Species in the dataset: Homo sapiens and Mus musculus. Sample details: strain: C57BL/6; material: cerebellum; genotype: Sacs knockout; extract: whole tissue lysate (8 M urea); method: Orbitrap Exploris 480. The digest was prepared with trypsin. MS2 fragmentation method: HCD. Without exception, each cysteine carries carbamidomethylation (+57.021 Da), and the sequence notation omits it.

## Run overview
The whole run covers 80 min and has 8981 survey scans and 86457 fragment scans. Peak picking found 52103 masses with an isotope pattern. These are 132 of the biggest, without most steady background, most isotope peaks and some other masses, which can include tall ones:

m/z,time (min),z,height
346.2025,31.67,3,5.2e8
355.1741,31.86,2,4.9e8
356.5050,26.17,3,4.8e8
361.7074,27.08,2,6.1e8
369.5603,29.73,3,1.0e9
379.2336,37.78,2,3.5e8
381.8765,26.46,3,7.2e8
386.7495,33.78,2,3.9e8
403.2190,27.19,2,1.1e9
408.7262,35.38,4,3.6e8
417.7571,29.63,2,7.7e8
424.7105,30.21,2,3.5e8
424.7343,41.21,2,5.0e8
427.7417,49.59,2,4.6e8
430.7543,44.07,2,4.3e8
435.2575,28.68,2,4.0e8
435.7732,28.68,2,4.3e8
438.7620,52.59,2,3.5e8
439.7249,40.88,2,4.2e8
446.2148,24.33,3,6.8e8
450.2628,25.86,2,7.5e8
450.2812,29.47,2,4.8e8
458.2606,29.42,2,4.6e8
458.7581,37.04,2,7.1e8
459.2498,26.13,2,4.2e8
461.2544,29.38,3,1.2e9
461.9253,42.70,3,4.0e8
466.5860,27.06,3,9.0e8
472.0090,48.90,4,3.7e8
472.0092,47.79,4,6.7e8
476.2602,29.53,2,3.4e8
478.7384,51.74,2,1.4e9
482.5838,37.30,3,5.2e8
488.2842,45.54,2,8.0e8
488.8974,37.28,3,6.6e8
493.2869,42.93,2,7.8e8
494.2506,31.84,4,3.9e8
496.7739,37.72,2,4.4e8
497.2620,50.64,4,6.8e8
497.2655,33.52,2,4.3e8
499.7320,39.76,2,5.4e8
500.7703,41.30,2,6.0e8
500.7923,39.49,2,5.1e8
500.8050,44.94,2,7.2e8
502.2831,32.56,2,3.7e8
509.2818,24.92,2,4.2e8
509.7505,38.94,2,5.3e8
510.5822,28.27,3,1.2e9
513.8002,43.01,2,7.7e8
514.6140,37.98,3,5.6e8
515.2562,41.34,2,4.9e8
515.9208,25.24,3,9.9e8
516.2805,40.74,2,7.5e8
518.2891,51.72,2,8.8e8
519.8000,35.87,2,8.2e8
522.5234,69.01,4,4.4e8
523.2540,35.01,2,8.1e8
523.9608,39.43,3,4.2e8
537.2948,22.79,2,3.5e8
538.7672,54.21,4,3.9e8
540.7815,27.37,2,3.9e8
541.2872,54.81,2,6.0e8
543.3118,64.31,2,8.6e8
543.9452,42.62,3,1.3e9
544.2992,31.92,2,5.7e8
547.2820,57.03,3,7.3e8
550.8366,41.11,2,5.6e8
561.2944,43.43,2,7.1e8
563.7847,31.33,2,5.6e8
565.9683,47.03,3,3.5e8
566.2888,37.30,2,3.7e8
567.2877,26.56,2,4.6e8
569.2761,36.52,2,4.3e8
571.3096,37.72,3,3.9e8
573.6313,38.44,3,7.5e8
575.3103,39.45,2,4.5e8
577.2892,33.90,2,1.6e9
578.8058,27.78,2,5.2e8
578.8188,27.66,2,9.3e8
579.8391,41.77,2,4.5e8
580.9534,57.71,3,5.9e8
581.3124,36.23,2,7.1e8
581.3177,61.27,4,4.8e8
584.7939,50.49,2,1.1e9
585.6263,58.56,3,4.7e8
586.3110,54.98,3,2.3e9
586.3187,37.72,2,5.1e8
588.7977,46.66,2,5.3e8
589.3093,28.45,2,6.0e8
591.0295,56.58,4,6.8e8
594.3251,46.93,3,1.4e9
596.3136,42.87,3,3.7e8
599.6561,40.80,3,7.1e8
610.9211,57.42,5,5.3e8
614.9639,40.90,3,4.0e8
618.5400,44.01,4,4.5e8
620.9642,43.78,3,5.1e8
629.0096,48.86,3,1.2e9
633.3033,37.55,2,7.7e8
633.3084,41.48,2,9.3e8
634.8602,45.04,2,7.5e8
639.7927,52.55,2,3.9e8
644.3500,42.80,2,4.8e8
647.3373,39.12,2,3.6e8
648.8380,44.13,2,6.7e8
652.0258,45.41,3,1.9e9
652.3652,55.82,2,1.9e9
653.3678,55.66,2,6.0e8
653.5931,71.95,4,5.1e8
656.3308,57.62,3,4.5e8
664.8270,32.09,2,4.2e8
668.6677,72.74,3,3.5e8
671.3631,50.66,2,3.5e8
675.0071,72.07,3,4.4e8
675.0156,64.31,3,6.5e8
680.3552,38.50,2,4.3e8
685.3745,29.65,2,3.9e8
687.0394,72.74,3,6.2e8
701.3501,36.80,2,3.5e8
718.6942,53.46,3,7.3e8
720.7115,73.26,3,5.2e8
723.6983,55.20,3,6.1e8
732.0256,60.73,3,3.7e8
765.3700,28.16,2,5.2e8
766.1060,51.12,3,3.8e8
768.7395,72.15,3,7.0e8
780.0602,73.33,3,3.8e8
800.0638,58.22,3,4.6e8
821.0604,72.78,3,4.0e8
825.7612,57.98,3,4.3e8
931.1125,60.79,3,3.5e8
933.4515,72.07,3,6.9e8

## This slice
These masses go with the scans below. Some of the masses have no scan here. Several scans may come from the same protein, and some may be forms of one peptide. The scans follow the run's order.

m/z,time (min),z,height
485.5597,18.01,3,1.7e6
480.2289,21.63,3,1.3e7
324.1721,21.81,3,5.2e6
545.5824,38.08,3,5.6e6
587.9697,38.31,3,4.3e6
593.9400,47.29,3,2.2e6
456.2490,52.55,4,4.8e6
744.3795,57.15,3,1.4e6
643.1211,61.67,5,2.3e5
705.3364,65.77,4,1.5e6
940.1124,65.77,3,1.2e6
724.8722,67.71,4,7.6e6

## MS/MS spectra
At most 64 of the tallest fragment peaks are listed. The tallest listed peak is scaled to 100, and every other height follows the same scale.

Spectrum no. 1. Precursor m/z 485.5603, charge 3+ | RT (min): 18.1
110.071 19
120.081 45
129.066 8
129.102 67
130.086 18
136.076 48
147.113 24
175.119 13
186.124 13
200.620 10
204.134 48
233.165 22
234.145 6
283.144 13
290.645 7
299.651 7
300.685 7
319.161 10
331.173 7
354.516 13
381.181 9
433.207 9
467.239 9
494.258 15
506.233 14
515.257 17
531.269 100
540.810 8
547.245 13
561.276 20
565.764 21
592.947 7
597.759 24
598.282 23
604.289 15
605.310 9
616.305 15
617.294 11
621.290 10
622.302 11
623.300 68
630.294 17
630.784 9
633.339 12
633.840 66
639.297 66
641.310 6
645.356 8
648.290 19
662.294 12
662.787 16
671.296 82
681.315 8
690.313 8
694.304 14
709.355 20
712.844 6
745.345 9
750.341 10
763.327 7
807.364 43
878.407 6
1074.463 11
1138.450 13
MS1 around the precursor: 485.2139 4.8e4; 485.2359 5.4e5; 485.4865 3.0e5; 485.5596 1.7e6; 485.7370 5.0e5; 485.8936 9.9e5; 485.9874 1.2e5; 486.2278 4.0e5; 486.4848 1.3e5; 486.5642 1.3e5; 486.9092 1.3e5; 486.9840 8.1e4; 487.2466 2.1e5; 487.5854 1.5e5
Explained peaks: 147.113 y1, 204.134 y2, 319.161 y3, 433.207 y4, 547.245 y5, 648.290 y6, 763.327 y7, 597.759 y10^2+, 671.296 y11^2+, 129.102 y1-18, 130.086 y1-17, 186.124 y2-18, 630.294 y6-18, 565.764 y10-64^2+, 639.297 y11-64^2+, 662.294 y11-18^2+, 662.787 y11-17^2+, 200.620 b3-17^2+, 233.165 a2, 120.081 imm. F
Matches:
1. IFRQM[Oxidation]DTNNDGK (99%)
Protein: Hippocalcin-like protein 1 (Hpcal1, P62748) (or a close relative)

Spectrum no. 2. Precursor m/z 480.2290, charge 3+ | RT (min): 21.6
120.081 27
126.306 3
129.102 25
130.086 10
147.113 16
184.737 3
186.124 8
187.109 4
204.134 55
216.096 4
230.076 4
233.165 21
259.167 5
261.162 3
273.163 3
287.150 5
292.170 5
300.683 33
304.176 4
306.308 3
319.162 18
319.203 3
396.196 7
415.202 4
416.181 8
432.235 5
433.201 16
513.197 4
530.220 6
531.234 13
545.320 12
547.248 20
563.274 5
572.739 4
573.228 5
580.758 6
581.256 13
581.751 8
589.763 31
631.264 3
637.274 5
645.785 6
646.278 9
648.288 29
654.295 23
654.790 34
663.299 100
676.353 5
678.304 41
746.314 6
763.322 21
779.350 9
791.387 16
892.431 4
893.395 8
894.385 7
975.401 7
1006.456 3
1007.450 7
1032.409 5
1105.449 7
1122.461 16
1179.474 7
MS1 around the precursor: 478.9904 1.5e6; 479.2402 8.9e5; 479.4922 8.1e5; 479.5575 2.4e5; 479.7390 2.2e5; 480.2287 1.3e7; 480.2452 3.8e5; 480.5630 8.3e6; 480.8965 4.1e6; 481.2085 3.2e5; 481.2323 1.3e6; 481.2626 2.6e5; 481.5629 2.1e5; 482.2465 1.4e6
Compared with scan 1, the neutral mass is about 15.99 Da lighter. Shared peaks include scan 1's y1, y2, y3, y4, y5, y6 and y7. Moved by the same mass, divided by the ion's charge: that scan's y10^2+ to 589.763, y11^2+ to 663.299.
Explained peaks: 147.113 y1, 204.134 y2, 319.162 y3, 433.201 y4, 547.248 y5, 648.288 y6, 763.322 y7, 589.763 y10^2+, 663.299 y11^2+, 261.162 b2, 545.320 b4, 273.163 b4^2+, 676.353 b5, 791.387 b6, 396.196 b6^2+, 892.431 b7, 129.102 y1-18, 130.086 y1-17, 186.124 y2-18, 187.109 y2-17, 416.181 y4-17, 530.220 y5-17, 631.264 y6-17, 580.758 y10-18^2+, 581.256 y10-17^2+, 654.295 y11-18^2+, 654.790 y11-17^2+, 233.165 a2, 216.096 internal TN, 230.076 internal ND, 304.176 internal FR, 432.235 internal FRQ, 531.234 internal RQMD, 563.274 internal FRQM, 120.081 imm. F
Matches:
1. IFRQMDTNNDGK (99%)
Protein: Hippocalcin-like protein 1 (Hpcal1, P62748) (or a close relative)

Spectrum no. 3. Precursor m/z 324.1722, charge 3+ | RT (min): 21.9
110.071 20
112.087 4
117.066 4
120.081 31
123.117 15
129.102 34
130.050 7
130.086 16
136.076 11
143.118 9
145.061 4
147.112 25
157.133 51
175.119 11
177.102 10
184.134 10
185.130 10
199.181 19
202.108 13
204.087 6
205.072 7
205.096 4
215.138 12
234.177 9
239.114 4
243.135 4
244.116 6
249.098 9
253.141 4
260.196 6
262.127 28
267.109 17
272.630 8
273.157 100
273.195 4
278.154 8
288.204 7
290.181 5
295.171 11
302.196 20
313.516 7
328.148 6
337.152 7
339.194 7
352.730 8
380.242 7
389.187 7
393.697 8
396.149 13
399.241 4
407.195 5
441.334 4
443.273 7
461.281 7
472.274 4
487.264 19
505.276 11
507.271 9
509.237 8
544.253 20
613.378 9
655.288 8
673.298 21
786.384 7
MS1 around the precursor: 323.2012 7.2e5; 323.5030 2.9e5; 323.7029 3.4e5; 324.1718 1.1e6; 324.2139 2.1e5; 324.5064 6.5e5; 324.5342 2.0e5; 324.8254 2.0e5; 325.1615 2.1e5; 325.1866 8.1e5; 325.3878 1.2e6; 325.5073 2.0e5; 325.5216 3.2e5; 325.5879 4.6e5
Explained peaks: 147.112 y1, 278.154 y2, 407.195 y3, 544.253 y4, 272.630 y4^2+, 673.298 y5, 337.152 y5^2+, 786.384 y6, 393.697 y6^2+, 185.130 b2, 129.102 y1-18, 130.086 y1-17, 389.187 y3-18, 655.288 y5-18, 328.148 y5-18^2+, 157.133 a2, 396.149 internal EHE, 509.237 internal IEHE, 110.071 imm. H
Matches:
1. ALIEHEMK (99%)
Protein: Acyl-protein thioesterase 2 (Lypla2, Q9WTL7)

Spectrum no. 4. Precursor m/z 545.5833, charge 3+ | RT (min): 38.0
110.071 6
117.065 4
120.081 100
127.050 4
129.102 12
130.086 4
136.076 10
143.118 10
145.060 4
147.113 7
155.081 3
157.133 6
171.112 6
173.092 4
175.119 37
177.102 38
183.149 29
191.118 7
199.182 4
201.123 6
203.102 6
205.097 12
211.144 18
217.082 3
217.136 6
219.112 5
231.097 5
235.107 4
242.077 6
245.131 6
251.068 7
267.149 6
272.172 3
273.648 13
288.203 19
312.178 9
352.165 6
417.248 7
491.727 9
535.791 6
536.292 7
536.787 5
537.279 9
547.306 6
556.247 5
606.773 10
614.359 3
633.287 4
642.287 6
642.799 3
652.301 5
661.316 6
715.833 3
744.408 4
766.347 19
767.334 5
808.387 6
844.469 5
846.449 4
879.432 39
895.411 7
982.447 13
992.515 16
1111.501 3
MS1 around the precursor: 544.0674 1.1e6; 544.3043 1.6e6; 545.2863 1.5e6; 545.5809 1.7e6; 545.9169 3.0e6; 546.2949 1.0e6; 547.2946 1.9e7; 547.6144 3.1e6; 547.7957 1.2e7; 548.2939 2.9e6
Explained peaks: 175.119 y1, 312.178 y2, 273.648 y4^2+, 661.316 y5, 808.387 y6, 895.411 y7, 982.447 y8, 491.727 y8^2+, 1111.501 y9, 556.247 y9^2+, 606.773 y10^2+, 642.287 y11^2+, 715.833 y12^2+, 205.097 b2, 352.165 b3, 633.287 y11-18^2+, 177.102 a2, 155.081 internal AT-18, 173.092 internal AT, 191.118 internal FA-28, 203.102 internal TE-28, 217.082 internal ES, 219.112 internal FA, 231.097 internal TE, 235.107 internal SF, 110.071 imm. H, 120.081 imm. F
Matches:
1. GFFATESSFDPHHR (99%)
Protein: SH3 and multiple ankyrin repeat domains protein 1 (Shank1, D3YZU1)

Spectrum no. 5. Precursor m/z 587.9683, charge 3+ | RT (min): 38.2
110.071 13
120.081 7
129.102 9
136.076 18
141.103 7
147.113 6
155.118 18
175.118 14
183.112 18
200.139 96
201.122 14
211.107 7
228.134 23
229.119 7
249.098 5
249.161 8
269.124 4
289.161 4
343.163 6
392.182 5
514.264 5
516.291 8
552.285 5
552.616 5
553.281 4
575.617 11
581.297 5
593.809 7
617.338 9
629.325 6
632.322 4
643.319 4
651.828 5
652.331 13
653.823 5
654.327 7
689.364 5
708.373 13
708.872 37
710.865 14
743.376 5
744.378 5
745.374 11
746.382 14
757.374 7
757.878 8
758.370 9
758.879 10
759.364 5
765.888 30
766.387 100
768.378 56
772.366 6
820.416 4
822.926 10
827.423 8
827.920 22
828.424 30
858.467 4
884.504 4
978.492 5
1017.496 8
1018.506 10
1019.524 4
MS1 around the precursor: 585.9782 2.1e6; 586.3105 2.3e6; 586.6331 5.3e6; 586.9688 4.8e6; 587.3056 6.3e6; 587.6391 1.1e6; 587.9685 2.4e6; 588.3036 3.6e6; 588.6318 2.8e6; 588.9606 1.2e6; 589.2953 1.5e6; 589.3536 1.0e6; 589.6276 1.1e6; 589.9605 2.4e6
Explained peaks: 147.113 y1, 745.374 y6, 858.467 y7, 593.809 y11^2+, 629.325 y12^2+, 743.376 y14^2+, 392.182 b3, 129.102 y1-18, 249.161 a2, 136.076 imm. Y
Matches:
1. LYDLAGPSSIESEPRK (90%)
Protein: Brefeldin A-inhibited guanine nucleotide-exchange protein 3 (Arfgef3, Q3UGY8)

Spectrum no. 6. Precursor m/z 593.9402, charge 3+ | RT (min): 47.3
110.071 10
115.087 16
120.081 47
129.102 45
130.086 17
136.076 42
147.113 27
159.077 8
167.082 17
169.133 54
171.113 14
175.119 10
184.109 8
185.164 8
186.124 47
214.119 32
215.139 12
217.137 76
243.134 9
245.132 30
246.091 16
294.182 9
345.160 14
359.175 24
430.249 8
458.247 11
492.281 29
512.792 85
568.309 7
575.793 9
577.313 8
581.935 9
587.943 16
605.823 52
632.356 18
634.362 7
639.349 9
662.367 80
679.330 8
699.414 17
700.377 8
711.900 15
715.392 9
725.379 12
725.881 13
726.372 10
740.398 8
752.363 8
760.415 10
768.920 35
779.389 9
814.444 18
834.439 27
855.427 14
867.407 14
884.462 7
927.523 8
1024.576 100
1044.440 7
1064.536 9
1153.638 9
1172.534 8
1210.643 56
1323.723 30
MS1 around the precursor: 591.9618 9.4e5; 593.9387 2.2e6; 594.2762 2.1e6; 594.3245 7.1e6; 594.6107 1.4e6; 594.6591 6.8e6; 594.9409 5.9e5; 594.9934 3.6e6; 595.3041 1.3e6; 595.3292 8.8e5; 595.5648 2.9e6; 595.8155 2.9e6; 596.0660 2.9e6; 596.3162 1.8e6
Explained peaks: 147.113 y1, 294.182 y2, 492.281 y4, 639.349 y5, 740.398 y6, 855.427 y7, 1172.534 y10, 679.330 y12^2+, 129.102 y1-18, 130.086 y1-17, 587.943 p-18^3+, 120.081 imm. F, 136.076 imm. Y
Matches:
1. QMYGKGEMDTFPTFK (99%)
Protein: ATP synthase peripheral stalk subunit F6, mitochondrial (Atp5pf, P97450)
Probable co-eluting peptide: IMNVIGEPIDERGPIK, 3+, precursor 594.33. Ions: 245.132 b2, 359.175 b3, 458.247 b4, 699.414 y6, 814.444 y7, 927.523 y8, 1024.576 y9, 1210.643 y11, 1323.723 y12

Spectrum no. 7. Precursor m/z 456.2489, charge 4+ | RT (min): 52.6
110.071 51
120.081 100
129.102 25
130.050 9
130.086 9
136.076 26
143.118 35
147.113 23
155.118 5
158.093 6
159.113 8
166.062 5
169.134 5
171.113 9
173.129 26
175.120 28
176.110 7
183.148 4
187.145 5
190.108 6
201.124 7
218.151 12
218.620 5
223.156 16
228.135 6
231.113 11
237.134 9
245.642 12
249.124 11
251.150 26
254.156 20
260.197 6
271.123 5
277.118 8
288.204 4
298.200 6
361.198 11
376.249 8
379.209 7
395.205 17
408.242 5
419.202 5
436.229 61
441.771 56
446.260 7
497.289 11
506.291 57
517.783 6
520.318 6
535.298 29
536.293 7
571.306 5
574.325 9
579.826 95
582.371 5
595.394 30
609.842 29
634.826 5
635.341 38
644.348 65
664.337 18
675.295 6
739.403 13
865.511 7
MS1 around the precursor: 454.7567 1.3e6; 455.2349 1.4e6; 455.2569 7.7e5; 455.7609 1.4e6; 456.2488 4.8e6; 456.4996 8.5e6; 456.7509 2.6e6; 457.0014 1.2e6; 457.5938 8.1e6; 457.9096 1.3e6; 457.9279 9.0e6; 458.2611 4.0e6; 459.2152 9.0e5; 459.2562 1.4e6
Explained peaks: 175.120 y1, 288.204 y2, 595.394 y5, 298.200 y5^2+, 376.249 y6^2+, 441.771 y7^2+, 506.291 y8^2+, 579.826 y9^2+, 644.348 y10^2+, 251.150 b2, 379.209 b3, 190.108 b3^2+, 436.229 b4, 218.620 b4^2+, 535.298 b5, 664.337 b6, 158.093 y1-17, 865.511 y7-17, 497.289 y8-18^2+, 571.306 y9-17^2+, 635.341 y10-18^2+, 361.198 b3-18, 419.202 b4-17, 223.156 a2, 249.124 internal EF-28, 277.118 internal EF, 110.071 imm. H, 120.081 imm. F
Matches:
1. HLQGVEFEMRPPLLR (99%)
Protein: SH3 and multiple ankyrin repeat domains protein 1 (Shank1, D3YZU1)

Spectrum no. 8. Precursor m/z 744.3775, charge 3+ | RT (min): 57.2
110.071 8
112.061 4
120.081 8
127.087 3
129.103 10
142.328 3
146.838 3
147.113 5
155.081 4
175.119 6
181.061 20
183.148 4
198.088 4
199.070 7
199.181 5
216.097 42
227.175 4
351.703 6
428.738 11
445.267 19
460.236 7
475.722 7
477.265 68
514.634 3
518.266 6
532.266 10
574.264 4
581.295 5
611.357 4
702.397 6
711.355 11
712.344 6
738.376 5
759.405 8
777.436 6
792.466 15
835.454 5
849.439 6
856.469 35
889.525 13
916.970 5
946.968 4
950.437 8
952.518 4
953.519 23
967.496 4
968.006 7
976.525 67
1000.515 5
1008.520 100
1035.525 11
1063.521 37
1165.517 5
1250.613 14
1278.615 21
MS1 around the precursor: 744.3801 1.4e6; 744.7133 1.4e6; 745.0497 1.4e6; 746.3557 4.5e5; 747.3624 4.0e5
Explained peaks: 175.119 y1, 702.397 y6, 351.703 y6^2+, 759.405 y7, 856.469 y8, 428.738 y8^2+, 953.519 y9, 477.265 y9^2+, 777.436 y14^2+, 1008.520 y18^2+, 216.097 b2, 1165.517 b10, 1278.615 b11, 792.466 y8-64, 889.525 y9-64, 445.267 y9-64^2+, 976.525 y18-64^2+, 198.088 b2-18, 199.070 b2-17, 574.264 b10-18^2+, 1250.613 a11, 738.376 p-18^3+, 127.087 internal PG-28, 155.081 internal PG, 120.081 imm. F
Matches:
1. SQPSYDRPSFLPPGPGLM[Oxidation]LR (90%)
Protein: SH3 and multiple ankyrin repeat domains protein 1 (Shank1, D3YZU1)

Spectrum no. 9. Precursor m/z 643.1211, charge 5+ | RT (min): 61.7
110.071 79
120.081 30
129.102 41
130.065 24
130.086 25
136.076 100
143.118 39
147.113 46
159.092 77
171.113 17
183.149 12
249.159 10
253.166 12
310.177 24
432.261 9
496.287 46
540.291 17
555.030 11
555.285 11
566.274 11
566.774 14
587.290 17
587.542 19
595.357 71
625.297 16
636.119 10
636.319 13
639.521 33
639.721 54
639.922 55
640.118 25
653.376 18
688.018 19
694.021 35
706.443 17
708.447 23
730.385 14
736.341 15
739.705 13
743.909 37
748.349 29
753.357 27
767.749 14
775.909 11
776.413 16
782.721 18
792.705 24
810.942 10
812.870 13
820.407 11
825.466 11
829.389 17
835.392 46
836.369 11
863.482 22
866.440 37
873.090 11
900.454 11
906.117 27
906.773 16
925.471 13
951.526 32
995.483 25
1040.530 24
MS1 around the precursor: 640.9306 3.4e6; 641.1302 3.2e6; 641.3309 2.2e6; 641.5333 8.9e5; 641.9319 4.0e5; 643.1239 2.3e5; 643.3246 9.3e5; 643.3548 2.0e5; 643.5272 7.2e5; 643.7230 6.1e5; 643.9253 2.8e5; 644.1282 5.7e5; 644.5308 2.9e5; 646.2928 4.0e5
Explained peaks: 147.113 y1, 310.177 y2, 625.297 y4, 753.357 y5, 866.440 y6, 995.483 y7, 566.774 y8^2+, 748.349 y11^2+, 812.870 y12^2+, 792.705 y18^3+, 835.392 y19^3+, 873.090 y20^3+, 496.287 b4, 595.357 b5, 708.447 b6, 951.526 b8, 743.909 b12^2+, 1040.530 b17^2+, 694.021 b17^3+, 739.705 b18^3+, 782.721 b19^3+, 820.407 b20^3+, 906.117 b22^3+, 129.102 y1-18, 130.086 y1-17, 736.341 y5-17, 253.166 b2-17, 639.521 p-18^5+, 639.721 p-17^5+, 110.071 imm. H, 120.081 imm. F, 136.076 imm. Y, 159.092 imm. W, 639.922 p-17^5+ isotope, 640.118 p-17^5+ 2nd isotope
Matches:
1. LRPEVLQDLREHTEFTDHELQEWYK (99%)
Protein: Hippocalcin-like protein 1 (Hpcal1, P62748)

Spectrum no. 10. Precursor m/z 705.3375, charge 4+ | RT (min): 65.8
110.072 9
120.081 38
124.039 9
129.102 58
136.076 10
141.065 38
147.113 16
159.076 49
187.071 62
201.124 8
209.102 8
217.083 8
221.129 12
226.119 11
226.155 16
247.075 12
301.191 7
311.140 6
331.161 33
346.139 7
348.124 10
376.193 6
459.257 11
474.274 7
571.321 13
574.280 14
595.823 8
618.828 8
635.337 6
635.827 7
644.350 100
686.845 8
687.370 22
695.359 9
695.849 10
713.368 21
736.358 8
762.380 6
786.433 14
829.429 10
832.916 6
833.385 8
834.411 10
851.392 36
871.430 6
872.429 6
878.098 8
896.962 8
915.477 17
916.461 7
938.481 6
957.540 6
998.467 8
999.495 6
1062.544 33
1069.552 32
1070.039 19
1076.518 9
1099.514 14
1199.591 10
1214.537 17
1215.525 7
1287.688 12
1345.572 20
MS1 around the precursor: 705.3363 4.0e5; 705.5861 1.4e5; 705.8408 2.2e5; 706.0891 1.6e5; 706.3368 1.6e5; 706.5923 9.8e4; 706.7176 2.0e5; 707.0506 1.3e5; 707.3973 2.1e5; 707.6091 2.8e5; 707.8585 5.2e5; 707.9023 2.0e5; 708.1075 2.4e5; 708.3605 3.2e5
Explained peaks: 331.161 y3, 459.257 y4, 574.280 y5, 687.370 y6, 786.433 y7, 915.477 y8, 1062.544 y9, 595.823 y10^2+, 1287.688 y11, 644.350 y11^2+, 832.916 y14^2+, 896.962 y15^2+, 1069.552 y18^2+, 713.368 y18^3+, 762.380 y19^3+, 834.411 y21^3+, 878.098 y22^3+, 187.071 b2, 217.083 y2-17, 221.129 y4-18^2+, 635.337 y11-18^2+, 635.827 y11-17^2+, 159.076 a2, 226.119 internal PQ, 226.155 internal PK, 247.075 internal MD, 348.124 internal MDT, 474.274 internal PTFK, 120.081 imm. F
Matches:
1. GEMDTFPTFKFDDPKFEVIDKPQS (99%)
Protein: ATP synthase peripheral stalk subunit F6, mitochondrial (Atp5pf, P97450)

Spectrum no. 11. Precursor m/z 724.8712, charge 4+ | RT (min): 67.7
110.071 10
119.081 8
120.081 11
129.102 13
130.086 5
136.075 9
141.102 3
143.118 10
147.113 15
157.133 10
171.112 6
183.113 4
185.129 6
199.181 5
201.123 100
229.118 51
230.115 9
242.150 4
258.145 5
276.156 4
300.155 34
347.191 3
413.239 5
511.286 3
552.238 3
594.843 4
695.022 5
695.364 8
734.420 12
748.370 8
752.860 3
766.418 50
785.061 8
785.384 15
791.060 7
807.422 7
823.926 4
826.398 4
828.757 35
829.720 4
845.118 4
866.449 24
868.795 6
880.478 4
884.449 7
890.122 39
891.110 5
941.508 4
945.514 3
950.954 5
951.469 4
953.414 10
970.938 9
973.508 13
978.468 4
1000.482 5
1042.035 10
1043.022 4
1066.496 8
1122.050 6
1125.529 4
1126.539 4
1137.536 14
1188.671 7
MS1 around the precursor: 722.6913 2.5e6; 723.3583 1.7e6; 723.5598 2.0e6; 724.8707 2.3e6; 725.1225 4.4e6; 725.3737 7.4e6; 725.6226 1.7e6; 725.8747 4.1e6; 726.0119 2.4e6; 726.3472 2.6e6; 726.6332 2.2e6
Explained peaks: 147.113 y1, 276.156 y2, 347.191 y3, 1188.671 y11, 594.843 y11^2+, 766.418 y14^2+, 511.286 y14^3+, 823.926 y15^2+, 880.478 y16^2+, 973.508 y18^2+, 1042.035 y19^2+, 695.022 y19^3+, 1122.050 y20^2+, 748.370 y20^3+, 791.060 y21^3+, 828.757 y22^3+, 866.449 y23^3+, 890.122 y24^3+, 229.118 b2, 300.155 b3, 413.239 b4, 951.469 b8, 1137.536 b10, 129.102 y1-18, 130.086 y1-17, 258.145 y2-18, 734.420 y14-64^2+, 941.508 y18-64^2+, 201.123 a2, 157.133 internal LA-28, 185.129 internal LA, 242.150 internal LQ, 110.071 imm. H, 120.081 imm. F
Matches:
1. DLAILQCHGELDPM[Oxidation]VPVRFGALTAEK (99%)
Protein: Acyl-protein thioesterase 2 (Lypla2, Q9WTL7)

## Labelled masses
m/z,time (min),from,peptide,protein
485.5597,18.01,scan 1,IFRQM[Oxidation]DTNNDGK,Hpcal1 (or a close relative)
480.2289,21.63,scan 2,IFRQMDTNNDGK,Hpcal1 (or a close relative)
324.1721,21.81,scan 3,ALIEHEMK,Lypla2
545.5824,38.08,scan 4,GFFATESSFDPHHR,Shank1
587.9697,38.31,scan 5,LYDLAGPSSIESEPRK,Arfgef3
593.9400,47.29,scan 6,QMYGKGEMDTFPTFK,Atp5pf
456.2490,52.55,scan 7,HLQGVEFEMRPPLLR,Shank1
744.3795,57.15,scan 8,SQPSYDRPSFLPPGPGLM[Oxidation]LR,Shank1
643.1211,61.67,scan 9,LRPEVLQDLREHTEFTDHELQEWYK,Hpcal1
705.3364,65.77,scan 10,GEMDTFPTFKFDDPKFEVIDKPQS,Atp5pf
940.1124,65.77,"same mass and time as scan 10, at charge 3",GEMDTFPTFKFDDPKFEVIDKPQS,Atp5pf
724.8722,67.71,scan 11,DLAILQCHGELDPM[Oxidation]VPVRFGALTAEK,Lypla2

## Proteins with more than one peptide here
- Scans 1, 2 and 9: 2 peptides of Hippocalcin-like protein 1 (Hpcal1, P62748). These scans cover residues 8-32 and 152-163 of its 193 residues. 1 of the peptides could also come from a close relative.
- Scans 3 and 11: 2 peptides of Acyl-protein thioesterase 2 (Lypla2, Q9WTL7). These scans cover residues 101-108 and 165-190 of its 231 residues.
- Scans 4, 7 and 8: 3 peptides of SH3 and multiple ankyrin repeat domains protein 1 (Shank1, D3YZU1). These scans cover residues 862-895 and 1988-2002 of its 2167 residues.
- Scans 6 and 10: 2 peptides of ATP synthase peripheral stalk subunit F6, mitochondrial (Atp5pf, P97450). These scans cover residues 80-108 of its 108 residues.